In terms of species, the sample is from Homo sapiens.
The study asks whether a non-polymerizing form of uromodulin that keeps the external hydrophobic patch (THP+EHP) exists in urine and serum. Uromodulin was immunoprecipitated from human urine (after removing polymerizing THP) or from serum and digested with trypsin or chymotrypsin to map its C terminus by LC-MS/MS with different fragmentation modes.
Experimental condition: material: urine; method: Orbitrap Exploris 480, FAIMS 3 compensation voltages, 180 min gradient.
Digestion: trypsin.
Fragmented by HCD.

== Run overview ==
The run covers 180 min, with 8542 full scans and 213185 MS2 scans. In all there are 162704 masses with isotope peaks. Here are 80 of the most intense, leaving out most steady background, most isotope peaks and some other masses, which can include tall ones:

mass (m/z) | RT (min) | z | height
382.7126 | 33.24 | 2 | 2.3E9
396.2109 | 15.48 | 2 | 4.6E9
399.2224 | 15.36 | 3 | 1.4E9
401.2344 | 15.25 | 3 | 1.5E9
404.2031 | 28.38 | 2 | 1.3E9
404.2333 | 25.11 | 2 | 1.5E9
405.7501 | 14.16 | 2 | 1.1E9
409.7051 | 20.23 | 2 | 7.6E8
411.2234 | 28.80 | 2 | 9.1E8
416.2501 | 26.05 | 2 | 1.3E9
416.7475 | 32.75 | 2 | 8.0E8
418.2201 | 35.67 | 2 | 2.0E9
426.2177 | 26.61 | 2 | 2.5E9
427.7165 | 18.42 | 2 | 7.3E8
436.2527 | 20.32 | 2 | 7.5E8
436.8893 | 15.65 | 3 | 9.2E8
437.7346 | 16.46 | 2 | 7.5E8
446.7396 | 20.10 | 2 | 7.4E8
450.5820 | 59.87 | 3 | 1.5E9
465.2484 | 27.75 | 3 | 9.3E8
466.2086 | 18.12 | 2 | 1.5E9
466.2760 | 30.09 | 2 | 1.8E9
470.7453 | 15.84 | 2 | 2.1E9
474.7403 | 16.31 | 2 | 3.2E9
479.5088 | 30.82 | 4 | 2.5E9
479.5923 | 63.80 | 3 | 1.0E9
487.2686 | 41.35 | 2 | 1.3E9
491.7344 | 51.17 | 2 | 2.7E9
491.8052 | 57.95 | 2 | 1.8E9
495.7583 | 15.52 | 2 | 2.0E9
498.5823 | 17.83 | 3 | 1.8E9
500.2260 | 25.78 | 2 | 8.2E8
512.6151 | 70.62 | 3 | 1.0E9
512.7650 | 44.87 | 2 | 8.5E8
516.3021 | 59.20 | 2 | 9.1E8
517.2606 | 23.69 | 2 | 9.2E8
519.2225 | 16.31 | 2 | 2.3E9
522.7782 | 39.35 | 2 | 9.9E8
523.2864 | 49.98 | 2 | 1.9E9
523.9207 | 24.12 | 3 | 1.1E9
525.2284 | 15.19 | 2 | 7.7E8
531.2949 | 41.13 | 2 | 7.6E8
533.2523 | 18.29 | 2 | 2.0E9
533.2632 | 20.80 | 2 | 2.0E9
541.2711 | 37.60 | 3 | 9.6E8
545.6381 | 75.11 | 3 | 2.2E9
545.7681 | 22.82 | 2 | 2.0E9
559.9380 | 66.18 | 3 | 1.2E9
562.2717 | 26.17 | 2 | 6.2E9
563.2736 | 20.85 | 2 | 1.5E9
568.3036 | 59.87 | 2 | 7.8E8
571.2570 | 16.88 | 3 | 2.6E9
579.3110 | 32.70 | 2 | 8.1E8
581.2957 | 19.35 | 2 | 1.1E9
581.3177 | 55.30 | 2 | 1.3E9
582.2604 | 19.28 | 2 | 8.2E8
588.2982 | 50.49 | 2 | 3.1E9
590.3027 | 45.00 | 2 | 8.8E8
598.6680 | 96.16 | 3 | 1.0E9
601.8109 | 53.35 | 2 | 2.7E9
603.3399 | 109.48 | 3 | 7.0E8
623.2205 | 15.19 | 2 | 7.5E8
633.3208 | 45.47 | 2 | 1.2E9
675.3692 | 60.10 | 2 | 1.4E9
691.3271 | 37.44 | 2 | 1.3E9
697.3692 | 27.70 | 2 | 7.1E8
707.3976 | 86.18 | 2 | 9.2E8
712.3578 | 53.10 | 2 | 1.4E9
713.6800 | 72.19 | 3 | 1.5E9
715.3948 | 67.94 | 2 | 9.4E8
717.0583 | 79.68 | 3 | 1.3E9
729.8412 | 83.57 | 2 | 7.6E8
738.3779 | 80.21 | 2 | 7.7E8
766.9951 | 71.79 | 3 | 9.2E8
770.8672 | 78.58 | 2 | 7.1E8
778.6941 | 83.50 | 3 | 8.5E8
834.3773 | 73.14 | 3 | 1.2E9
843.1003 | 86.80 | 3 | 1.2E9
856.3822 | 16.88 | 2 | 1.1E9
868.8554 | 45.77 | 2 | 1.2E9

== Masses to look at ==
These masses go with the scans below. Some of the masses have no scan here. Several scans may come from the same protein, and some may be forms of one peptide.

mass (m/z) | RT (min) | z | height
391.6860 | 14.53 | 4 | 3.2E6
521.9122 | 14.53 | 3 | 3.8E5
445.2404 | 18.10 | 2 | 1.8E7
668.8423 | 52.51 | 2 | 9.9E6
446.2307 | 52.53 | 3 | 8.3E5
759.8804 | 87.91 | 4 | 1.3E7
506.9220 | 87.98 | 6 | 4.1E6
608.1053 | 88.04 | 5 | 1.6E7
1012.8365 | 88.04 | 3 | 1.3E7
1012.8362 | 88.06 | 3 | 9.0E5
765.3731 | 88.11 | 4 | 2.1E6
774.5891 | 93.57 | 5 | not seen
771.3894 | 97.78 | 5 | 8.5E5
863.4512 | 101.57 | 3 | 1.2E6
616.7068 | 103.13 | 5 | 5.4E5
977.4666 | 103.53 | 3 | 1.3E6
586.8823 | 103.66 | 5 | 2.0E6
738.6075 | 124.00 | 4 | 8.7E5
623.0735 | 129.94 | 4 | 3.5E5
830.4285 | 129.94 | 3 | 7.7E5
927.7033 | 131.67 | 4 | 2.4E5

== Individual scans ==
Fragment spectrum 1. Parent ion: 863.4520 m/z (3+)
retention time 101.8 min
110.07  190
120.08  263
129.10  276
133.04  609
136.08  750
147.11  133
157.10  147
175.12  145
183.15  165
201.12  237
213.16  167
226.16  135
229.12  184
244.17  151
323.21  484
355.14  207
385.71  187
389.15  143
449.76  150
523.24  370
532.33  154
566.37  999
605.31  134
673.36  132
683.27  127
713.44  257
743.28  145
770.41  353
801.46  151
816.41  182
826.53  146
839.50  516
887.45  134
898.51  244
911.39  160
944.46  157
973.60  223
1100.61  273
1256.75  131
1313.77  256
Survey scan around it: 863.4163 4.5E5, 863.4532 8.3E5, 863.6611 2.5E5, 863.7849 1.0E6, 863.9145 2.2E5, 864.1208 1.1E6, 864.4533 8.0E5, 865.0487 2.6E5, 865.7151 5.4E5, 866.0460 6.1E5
Fragment assignments:
  566.37 y5
  133.04 immonium C(cam)
  839.50 y16 2+
  323.21 PPK internal
  523.24 PPC(+57.02)PA internal
  129.10 y1-H2O
  1100.61 y21 2+
  120.08 immonium F
  713.44 y6
  1313.77 y12
  201.12 a2
  973.60 y8
  355.14 C(+57.02)PP internal
  229.12 b2
  911.39 b8
  244.17 y2
  826.53 y7
  743.28 b6
  389.15 b3
  226.16 y2-H2O
  147.11 y1
  1256.75 y11
Rank 1: VEC(+57.02)PPC(+57.02)PAPPVAGPSVFLFPPKPK (near certain, 99%)
From: Immunoglobulin heavy constant gamma 2 (IGHG2, P01859)

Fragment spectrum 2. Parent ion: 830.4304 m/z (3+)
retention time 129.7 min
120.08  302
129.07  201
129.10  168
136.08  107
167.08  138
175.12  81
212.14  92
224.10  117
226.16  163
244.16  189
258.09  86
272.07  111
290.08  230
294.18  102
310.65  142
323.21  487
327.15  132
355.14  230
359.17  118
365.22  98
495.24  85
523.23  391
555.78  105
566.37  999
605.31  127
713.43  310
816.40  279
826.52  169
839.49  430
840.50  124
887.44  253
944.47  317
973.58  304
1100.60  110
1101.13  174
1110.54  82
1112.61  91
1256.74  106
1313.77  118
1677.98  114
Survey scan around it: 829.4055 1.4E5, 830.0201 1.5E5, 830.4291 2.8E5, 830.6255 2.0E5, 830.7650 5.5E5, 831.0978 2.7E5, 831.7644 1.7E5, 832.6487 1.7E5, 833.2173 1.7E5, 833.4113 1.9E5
Relative to scan 1, this peptide measures about 99.06 Da lighter. The peaks in common include that scan's y5, y6, y7, y8, y11, y12, y16 2+ and y21 2+. Shifted by that mass: scan 1's b3 to 290.08 (b2 here).
Fragment assignments:
  566.37 y5
  323.21 PPK internal
  839.49 y16 2+
  523.23 PPC(+57.02)PA internal
  713.43 y6
  973.58 y8
  120.08 immonium F
  290.08 b2
  355.14 C(+57.02)PP internal
  129.07 AG internal
  244.16 y2
  826.52 y7
  129.10 y1-H2O
  226.16 y2-H2O
  1313.77 y12
  1677.98 y16
  272.07 b2-H2O
  1100.60 y21 2+
  1256.74 y11
  294.18 PPV internal
  365.22 APPV internal
  258.09 C(+57.02)P internal
Rank 1: EC(+57.02)PPC(+57.02)PAPPVAGPSVFLFPPKPK (very likely, 90%)
From: Immunoglobulin heavy constant gamma 2 (IGHG2, P01859)

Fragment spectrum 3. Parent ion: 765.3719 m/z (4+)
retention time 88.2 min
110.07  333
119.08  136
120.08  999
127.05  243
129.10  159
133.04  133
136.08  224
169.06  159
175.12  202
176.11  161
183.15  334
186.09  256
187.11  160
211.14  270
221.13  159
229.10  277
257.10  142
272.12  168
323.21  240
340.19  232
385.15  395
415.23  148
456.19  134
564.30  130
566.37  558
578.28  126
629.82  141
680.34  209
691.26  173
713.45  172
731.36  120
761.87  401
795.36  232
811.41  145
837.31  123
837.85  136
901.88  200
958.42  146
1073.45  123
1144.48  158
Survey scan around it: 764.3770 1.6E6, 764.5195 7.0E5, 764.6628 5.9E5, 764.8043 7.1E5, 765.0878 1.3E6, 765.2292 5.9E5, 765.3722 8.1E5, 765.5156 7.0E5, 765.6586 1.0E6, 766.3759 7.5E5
Fragment assignments: nothing assigned
Rank 1: no peptide assigned

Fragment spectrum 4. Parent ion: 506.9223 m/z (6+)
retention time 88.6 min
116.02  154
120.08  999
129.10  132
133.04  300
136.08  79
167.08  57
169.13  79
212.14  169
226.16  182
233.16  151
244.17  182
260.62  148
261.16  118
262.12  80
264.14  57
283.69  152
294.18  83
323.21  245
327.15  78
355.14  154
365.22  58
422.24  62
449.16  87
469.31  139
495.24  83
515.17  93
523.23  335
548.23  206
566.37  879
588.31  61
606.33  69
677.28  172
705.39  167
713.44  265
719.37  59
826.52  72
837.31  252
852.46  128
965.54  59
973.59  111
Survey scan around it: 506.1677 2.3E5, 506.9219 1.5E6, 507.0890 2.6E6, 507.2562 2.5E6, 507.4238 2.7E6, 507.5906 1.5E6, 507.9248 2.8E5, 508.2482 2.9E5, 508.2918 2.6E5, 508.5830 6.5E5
Against scan 1, the neutral mass is about 448.16 Da heavier. Recurring here: scan 1's y2, y5, y6, y7 and y8. Moved by the same mass: scan 1's b2 to 677.28 (b5 here), b3 to 837.31 (b6 here).
Fragment assignments:
  120.08 immonium F
  566.37 y5
  523.23 PPC(+57.02)PA internal
  133.04 immonium C(cam)
  713.44 y6
  837.31 b6
  323.21 PPK internal
  548.23 b4
  226.16 y2-H2O
  244.17 y2
  677.28 b5
  355.14 C(+57.02)PP internal
  283.69 y5 2+
  233.16 FL-CO internal
  469.31 y4
  129.10 y1-H2O
  261.16 FL internal
  973.59 y8
  515.17 C(+57.02)PPC(+57.02) internal
  449.16 b3
  294.18 PPV internal
  826.52 y7
  422.24 PPVAG internal
  365.22 APPV internal
Rank 1: KC(+57.02)C(+57.02)VEC(+57.02)PPC(+57.02)PAPPVAGPSVFLFPPKPK (very likely, 90%)
From: Immunoglobulin heavy constant gamma 2 (IGHG2, P01859)

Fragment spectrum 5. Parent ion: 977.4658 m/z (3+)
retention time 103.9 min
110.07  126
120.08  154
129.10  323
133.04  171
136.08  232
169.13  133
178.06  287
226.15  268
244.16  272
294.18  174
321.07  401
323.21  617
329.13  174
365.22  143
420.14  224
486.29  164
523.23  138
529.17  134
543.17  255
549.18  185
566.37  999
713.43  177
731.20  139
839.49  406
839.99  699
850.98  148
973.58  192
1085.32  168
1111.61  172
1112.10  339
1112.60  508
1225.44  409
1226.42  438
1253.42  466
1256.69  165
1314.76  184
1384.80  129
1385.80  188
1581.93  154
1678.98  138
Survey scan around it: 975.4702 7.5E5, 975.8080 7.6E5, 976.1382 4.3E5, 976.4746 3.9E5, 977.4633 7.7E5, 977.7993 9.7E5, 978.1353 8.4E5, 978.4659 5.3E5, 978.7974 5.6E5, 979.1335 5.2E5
Fragment assignments:
  566.37 y5
  839.99 y16 2+ M+1
  323.21 PPK internal
  1253.42 b10
  839.49 y16 2+
  321.07 b2
  129.10 y1-H2O
  244.16 y2
  226.15 y2-H2O
  420.14 b3
  973.58 y8
  1385.80 y13 M+1
  713.43 y6
  294.18 PPV internal
  329.13 C(+57.02)PA internal
  133.04 a1
  1085.32 b8
  120.08 immonium F
  365.22 APPV internal
  731.20 b5
  523.23 PPC(+57.02)PA internal
  1384.80 y13
Rank 1: C(+57.02)C(+57.02)VEC(+57.02)PPC(+57.02)PAPPVAGPSVFLFPPKPK and a sodium ion in place of a proton (+21.982 Da), position not fixed by the fragments (toss-up, 40%)
From: Immunoglobulin heavy constant gamma 2 (IGHG2, P01859), if the peptide is right

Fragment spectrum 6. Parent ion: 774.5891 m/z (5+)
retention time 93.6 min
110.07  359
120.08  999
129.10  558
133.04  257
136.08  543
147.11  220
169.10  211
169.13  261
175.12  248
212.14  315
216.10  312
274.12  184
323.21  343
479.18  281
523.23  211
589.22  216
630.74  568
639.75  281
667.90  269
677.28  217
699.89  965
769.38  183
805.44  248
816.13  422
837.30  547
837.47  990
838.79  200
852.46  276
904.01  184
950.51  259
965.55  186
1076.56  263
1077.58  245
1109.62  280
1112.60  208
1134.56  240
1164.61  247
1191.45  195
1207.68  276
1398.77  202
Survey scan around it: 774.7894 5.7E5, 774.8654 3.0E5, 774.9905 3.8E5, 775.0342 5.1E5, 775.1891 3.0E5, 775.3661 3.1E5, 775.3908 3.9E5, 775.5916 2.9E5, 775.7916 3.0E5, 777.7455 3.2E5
Against scan 4, this peptide measures about 832.42 Da heavier. The peaks in common include that scan's b5 and b6. Shifted by that mass, divided by the ion's charge: scan 4's y5 to 1398.77 (y12 here), y5 2+ to 699.89 (y12 2+ here).
Fragment assignments:
  120.08 immonium F
  837.47 y23 3+
  699.89 y12 2+
  837.30 b6
  323.21 PPK internal
  667.90 y12-CH4SO 2+
  1076.56 y9
  133.04 immonium C(cam)
  175.12 y1
  677.28 b5
  523.23 PPC(+57.02)PA internal
  1398.77 y12
  1191.45 b9
Rank 1: KC(+57.02)C(+57.02)VEC(+57.02)PPC(+57.02)PAPPVAGPSVFLFPPKPKDTLM(+15.99)ISR (toss-up, 60%)
From: Immunoglobulin heavy constant gamma 2 (IGHG2, P01859), if the peptide is right

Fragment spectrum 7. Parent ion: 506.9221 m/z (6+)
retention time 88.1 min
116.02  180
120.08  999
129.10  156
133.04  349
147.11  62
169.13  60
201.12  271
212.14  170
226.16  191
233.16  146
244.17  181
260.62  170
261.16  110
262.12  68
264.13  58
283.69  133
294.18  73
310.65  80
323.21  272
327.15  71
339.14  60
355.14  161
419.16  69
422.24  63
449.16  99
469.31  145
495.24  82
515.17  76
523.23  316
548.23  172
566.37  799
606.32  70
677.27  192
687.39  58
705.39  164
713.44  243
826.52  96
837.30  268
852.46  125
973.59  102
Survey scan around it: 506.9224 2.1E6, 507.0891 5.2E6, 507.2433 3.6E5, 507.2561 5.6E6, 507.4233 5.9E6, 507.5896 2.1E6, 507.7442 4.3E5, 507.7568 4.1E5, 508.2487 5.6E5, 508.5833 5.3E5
Same precursor as scan 4. Recurring here: that scan's b6, y2, y4, y5, y5 2+, y6, y7 and y8.
Fragment assignments:
  120.08 immonium F
  566.37 y5
  133.04 immonium C(cam)
  523.23 PPC(+57.02)PA internal
  323.21 PPK internal
  837.30 b6
  713.44 y6
  677.27 b5
  226.16 y2-H2O
  244.17 y2
  548.23 b4
  355.14 C(+57.02)PP internal
  129.10 y1-H2O
  233.16 FL-CO internal
  469.31 y4
  283.69 y5 2+
  261.16 FL internal
  973.59 y8
  449.16 b3
  826.52 y7
  515.17 C(+57.02)PPC(+57.02) internal
  294.18 PPV internal
  419.16 b6 2+
  422.24 PPVAG internal
  147.11 y1
  339.14 b5 2+
Rank 1: KC(+57.02)C(+57.02)VEC(+57.02)PPC(+57.02)PAPPVAGPSVFLFPPKPK (very likely, 90%)
From: Immunoglobulin heavy constant gamma 2 (IGHG2, P01859)

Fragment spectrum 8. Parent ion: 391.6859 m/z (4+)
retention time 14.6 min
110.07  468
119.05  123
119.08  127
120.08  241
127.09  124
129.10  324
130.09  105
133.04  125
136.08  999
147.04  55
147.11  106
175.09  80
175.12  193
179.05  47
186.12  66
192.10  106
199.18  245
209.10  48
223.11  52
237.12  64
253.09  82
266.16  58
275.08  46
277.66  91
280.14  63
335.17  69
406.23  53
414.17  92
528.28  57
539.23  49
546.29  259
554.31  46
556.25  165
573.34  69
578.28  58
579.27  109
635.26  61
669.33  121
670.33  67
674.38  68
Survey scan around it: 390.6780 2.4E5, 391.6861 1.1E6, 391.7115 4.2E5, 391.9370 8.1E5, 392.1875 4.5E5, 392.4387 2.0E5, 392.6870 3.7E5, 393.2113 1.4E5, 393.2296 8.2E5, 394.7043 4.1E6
Fragment assignments:
  136.08 immonium Y
  110.07 immonium H
  129.10 y1-H2O
  546.29 y5
  133.04 immonium C(cam)
  147.11 y1
  130.09 y1-NH3
  253.09 DH internal
  674.38 y6
  237.12 a2
  266.16 HK internal
  528.28 y5-H2O
  406.23 y7 2+
  275.08 C(+57.02)N internal
Rank 1: YTC(+57.02)NVDHKPSNTK (very likely, 90%)
From: Immunoglobulin heavy constant gamma 2 (IGHG2, P01859) (or a close relative)

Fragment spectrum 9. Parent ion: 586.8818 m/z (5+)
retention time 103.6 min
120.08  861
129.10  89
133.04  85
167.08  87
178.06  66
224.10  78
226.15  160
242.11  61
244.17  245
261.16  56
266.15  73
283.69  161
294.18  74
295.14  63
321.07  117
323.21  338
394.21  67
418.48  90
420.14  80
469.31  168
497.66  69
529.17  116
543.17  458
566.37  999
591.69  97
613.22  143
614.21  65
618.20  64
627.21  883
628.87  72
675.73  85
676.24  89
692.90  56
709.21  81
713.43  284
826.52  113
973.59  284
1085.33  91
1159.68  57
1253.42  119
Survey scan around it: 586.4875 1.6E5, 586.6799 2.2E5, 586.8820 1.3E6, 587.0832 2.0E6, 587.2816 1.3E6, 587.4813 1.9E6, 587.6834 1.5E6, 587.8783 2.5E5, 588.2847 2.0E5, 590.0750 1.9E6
Compared with scan 7, the neutral mass is about 106.12 Da lighter. The peaks in common include scan 7's y2, y4, y5, y5 2+, y6, y7 and y8.
Fragment assignments:
  566.37 y5
  120.08 immonium F
  323.21 PPK internal
  973.59 y8
  713.43 y6
  244.17 y2
  469.31 y4
  283.69 y5 2+
  226.15 y2-H2O
  1253.42 b10
  321.07 b2
  826.52 y7
  1085.33 b8
  129.10 y1-H2O
  133.04 a1
  420.14 b3
  224.10 GPS-H2O internal
  294.18 PPV internal
  266.15 PAP internal
  628.87 y11 2+
  242.11 GPS internal
  1159.68 y10
  692.90 y13 2+
  261.16 FL internal
Rank 1: C(+57.02)C(+57.02)VEC(+57.02)PPC(+57.02)PAPPVAGPSVFLFPPKPK + a sodium ion in place of a proton (+21.982 Da) (site open) (very likely, 90%)
From: Immunoglobulin heavy constant gamma 2 (IGHG2, P01859)

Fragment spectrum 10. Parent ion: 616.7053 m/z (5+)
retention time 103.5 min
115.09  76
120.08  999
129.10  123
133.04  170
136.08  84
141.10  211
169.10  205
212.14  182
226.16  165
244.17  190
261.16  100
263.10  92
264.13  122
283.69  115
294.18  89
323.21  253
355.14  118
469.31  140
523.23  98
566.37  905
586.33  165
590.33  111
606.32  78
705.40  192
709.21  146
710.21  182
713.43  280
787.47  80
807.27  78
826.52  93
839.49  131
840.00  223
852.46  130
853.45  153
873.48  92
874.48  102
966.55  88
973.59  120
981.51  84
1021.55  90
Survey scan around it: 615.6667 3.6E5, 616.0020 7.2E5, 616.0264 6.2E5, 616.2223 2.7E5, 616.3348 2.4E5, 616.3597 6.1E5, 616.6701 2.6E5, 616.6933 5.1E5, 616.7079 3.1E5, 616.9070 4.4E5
Fragment assignments: nothing assigned
Rank 1: unknown

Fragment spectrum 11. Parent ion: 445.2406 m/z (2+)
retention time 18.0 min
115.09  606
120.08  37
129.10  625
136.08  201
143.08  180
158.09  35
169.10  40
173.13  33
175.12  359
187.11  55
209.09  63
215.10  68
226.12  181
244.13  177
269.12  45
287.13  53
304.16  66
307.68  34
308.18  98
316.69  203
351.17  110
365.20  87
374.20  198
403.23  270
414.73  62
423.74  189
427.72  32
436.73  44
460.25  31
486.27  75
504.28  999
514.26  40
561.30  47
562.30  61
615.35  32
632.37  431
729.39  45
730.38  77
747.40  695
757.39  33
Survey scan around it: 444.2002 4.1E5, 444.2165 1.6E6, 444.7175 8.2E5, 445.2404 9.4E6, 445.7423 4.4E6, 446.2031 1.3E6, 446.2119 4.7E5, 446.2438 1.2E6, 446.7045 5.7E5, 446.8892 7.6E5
Fragment assignments:
  504.28 y4
  747.40 y6
  115.09 a1
  632.37 y5
  175.12 y1
  403.23 y3
  316.69 y5 2+
  374.20 y6 2+
  143.08 b1
  244.13 b4 2+
  308.18 y5-NH3 2+
  365.20 y6-H2O 2+
  730.38 y6-NH3
  486.27 y4-H2O
  304.16 y2
  287.13 y2-NH3
  729.39 y6-H2O
  436.73 precursor-NH3 2+
  158.09 y1-NH3
  307.68 y5-H2O 2+
  615.35 y5-NH3
Rank 1: (+43.01)-VDKTVER (very likely, 85%)
From: Immunoglobulin heavy constant gamma 2 (IGHG2, P01859)

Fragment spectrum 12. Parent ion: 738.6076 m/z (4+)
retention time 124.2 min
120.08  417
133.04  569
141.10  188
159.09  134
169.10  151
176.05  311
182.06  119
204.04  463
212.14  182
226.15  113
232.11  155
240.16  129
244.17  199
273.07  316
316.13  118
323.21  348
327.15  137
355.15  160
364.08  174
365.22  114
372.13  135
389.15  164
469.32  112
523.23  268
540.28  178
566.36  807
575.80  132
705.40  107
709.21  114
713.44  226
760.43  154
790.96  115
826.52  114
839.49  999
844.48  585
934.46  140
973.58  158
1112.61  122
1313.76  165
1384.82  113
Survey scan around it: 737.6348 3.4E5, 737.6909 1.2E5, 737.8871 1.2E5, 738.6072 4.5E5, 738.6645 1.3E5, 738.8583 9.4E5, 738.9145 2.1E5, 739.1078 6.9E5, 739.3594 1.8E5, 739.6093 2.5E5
Fragment assignments:
  839.49 y16 2+
  566.36 y5
  133.04 immonium C(cam)
  204.04 b1
  120.08 immonium F
  323.21 PPK internal
  176.05 a1
  523.23 PPC(+57.02)PA internal
  713.44 y6
  244.17 y2
  141.10 PA-CO internal
  364.08 b2
  1313.76 y12
  389.15 C(+57.02)VE internal
  355.15 C(+57.02)PP internal
  973.58 y8
  169.10 PA internal
  790.96 y15 2+
  365.22 APPV internal
  826.52 y7
  1384.82 y13
  226.15 y2-H2O
  469.32 y4
Rank 1: (+43.01)-C(+57.02)C(+57.02)VEC(+57.02)PPC(+57.02)PAPPVAGPSVFLFPPKPK (long shot, 35%)
From: Immunoglobulin heavy constant gamma 2 (IGHG2, P01859), if the peptide is right

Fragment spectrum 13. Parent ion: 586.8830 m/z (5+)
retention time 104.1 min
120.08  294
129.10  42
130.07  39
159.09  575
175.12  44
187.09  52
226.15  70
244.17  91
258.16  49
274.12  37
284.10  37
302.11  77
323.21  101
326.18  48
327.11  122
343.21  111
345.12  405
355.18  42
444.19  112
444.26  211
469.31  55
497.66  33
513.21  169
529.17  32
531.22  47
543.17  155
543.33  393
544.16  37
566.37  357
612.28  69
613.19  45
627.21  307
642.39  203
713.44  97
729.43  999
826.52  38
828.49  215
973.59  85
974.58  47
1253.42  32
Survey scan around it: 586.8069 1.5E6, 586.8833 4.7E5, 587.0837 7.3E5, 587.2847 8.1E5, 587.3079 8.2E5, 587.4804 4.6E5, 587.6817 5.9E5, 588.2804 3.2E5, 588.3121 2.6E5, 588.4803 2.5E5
Fragment assignments:
  566.37 y5
  120.08 immonium F
  713.44 y6
  244.17 y2
  973.59 y8
  226.15 y2-H2O
  469.31 y4
  129.10 y1-H2O
  826.52 y7
  1253.42 b10
Rank 1: C(+57.02)C(+57.02)VEC(+57.02)PPC(+57.02)PAPPVAGPSVFLFPPKPK with a sodium ion in place of a proton (+21.982 Da) (unlocalised) (toss-up, 40%)
From: Immunoglobulin heavy constant gamma 2 (IGHG2, P01859), if the peptide is right

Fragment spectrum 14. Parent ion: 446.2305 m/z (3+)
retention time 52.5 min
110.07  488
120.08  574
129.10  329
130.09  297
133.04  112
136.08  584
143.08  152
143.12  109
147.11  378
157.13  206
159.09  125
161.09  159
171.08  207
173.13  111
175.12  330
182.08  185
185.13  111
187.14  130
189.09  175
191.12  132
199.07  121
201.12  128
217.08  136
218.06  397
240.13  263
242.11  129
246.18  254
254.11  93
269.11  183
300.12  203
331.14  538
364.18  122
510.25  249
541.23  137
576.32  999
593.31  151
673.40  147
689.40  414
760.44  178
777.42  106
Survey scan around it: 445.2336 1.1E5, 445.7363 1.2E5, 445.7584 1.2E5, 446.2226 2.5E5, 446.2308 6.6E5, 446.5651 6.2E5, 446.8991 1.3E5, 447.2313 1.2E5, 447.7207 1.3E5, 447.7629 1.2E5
Fragment assignments:
  576.32 y5
  331.14 LGC(+57.02) internal
  689.40 y6
  147.11 y1
  129.10 y1-H2O
  130.09 y1-NH3
  246.18 y2
  171.08 b2-H2O
  300.12 b3-H2O
  760.44 y7
  189.09 b2
  161.09 a2
  133.04 immonium C(cam)
Rank 1: TSESTAALGC(+57.02)LVK (near certain, 99%)
From: Immunoglobulin heavy constant gamma 2 (IGHG2, P01859) (or a close relative)

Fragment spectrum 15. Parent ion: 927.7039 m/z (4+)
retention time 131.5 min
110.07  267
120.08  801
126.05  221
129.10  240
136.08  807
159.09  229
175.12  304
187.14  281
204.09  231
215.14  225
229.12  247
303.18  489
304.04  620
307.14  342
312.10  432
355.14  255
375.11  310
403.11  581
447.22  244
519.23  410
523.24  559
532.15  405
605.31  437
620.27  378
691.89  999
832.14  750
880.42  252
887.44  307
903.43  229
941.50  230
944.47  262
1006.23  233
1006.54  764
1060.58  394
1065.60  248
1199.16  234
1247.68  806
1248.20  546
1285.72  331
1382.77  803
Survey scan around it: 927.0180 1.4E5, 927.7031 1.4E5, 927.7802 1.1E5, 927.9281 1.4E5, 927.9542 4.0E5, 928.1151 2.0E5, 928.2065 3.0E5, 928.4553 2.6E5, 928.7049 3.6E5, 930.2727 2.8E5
Fragment assignments:
  691.89 y12 2+
  1247.68 y23 2+
  1382.77 y12
  120.08 immonium F
  832.14 y23 3+
  304.04 b2
  403.11 b3
  523.24 PPC(+57.02)PA internal
  532.15 b4
  1060.58 y9
  1285.72 y11
  375.11 a3
  175.12 y1
  187.14 TL-CO internal
  355.14 C(+57.02)PP internal
  1065.60 y19 2+
  229.12 VE internal
  1199.16 y22 2+
  941.50 y26 3+
  215.14 TL internal
Rank 1: C(+39.99)C(+57.02)VEC(+57.02)PPC(+57.02)PAPPVAGPSVFLFPPKPKDTLMISR (toss-up, 40%)
From: Immunoglobulin heavy constant gamma 2 (IGHG2, P01859), if the peptide is right

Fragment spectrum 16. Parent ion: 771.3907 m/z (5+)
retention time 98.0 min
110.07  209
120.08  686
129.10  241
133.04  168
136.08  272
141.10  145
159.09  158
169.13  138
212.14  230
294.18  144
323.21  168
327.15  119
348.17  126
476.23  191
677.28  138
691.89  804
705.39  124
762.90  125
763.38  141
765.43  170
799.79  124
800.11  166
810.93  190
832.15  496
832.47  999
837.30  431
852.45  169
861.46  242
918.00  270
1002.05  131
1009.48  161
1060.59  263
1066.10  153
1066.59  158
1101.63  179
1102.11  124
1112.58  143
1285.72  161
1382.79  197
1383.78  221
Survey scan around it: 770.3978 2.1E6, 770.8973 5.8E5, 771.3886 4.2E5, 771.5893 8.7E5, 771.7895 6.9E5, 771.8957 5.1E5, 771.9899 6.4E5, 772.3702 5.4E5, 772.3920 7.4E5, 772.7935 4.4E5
Compared with scan 4, the neutral mass is about 816.43 Da heavier. Shared peaks include that scan's b5 and b6. Moved by the same mass, divided by the ion's charge: that scan's y2 to 1060.59 (y9 here), y4 to 1285.72 (y11 here), y5 to 1382.79 (y12 here), y5 2+ to 691.89 (y12 2+ here).
Fragment assignments:
  691.89 y12 2+
  120.08 immonium F
  832.15 y23 3+
  837.30 b6
  1060.59 y9
  1382.79 y12
  765.43 y13 2+
  323.21 PPK internal
  133.04 immonium C(cam)
  1285.72 y11
  294.18 PPV internal
  677.28 b5
  799.79 y22 3+
Rank 1: KC(+57.02)C(+57.02)VEC(+57.02)PPC(+57.02)PAPPVAGPSVFLFPPKPKDTLMISR (toss-up, 60%)
From: Immunoglobulin heavy constant gamma 2 (IGHG2, P01859), if the peptide is right

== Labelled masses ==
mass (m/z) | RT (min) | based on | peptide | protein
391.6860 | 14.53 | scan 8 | YTC(+57.02)NVDHKPSNTK | IGHG2 (or a close relative)
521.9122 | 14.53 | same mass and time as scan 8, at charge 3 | YTC(+57.02)NVDHKPSNTK | IGHG2 (or a close relative)
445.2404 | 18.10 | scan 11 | (+43.01)-VDKTVER | IGHG2
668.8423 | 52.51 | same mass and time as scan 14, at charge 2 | TSESTAALGC(+57.02)LVK | IGHG2 (or a close relative)
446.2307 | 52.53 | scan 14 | TSESTAALGC(+57.02)LVK | IGHG2 (or a close relative)
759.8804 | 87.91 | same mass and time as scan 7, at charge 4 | KC(+57.02)C(+57.02)VEC(+57.02)PPC(+57.02)PAPPVAGPSVFLFPPKPK | IGHG2
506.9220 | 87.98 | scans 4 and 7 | KC(+57.02)C(+57.02)VEC(+57.02)PPC(+57.02)PAPPVAGPSVFLFPPKPK | IGHG2
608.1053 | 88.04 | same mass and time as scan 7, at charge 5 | KC(+57.02)C(+57.02)VEC(+57.02)PPC(+57.02)PAPPVAGPSVFLFPPKPK | IGHG2
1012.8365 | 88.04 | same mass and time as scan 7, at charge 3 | KC(+57.02)C(+57.02)VEC(+57.02)PPC(+57.02)PAPPVAGPSVFLFPPKPK | IGHG2
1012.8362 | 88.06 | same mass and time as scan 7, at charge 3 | KC(+57.02)C(+57.02)VEC(+57.02)PPC(+57.02)PAPPVAGPSVFLFPPKPK | IGHG2
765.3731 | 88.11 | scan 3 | no label | -
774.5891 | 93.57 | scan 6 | KC(+57.02)C(+57.02)VEC(+57.02)PPC(+57.02)PAPPVAGPSVFLFPPKPKDTLM(+15.99)ISR (uncertain) | IGHG2, if the peptide is right
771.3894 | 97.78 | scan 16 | KC(+57.02)C(+57.02)VEC(+57.02)PPC(+57.02)PAPPVAGPSVFLFPPKPKDTLMISR (uncertain) | IGHG2, if the peptide is right
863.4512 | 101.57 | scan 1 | VEC(+57.02)PPC(+57.02)PAPPVAGPSVFLFPPKPK | IGHG2
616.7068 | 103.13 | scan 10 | no label | -
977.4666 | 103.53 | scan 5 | C(+57.02)C(+57.02)VEC(+57.02)PPC(+57.02)PAPPVAGPSVFLFPPKPK plus a sodium ion in place of a proton (+21.982 Da), site not determined (only a guess) | IGHG2, if the peptide is right
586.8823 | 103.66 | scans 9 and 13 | C(+57.02)C(+57.02)VEC(+57.02)PPC(+57.02)PAPPVAGPSVFLFPPKPK + a sodium ion in place of a proton (+21.982 Da) (site open) | IGHG2
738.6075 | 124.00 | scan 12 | (+43.01)-C(+57.02)C(+57.02)VEC(+57.02)PPC(+57.02)PAPPVAGPSVFLFPPKPK (only a guess) | IGHG2, if the peptide is right
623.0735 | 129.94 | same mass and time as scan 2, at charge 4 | EC(+57.02)PPC(+57.02)PAPPVAGPSVFLFPPKPK | IGHG2
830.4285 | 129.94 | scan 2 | EC(+57.02)PPC(+57.02)PAPPVAGPSVFLFPPKPK | IGHG2
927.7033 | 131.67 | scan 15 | C(+39.99)C(+57.02)VEC(+57.02)PPC(+57.02)PAPPVAGPSVFLFPPKPKDTLMISR (only a guess) | IGHG2, if the peptide is right

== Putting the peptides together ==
- Scans 1, 2, 4, 7, 8, 9, 11 and 14: 7 peptides of Immunoglobulin heavy constant gamma 2 (IGHG2, P01859). These scans cover residues 18-30 and 81-127 of its 395 residues. 2 of the peptides could also come from a close relative. Scans 5, 6, 12, 13, 15 and 16 may belong here too.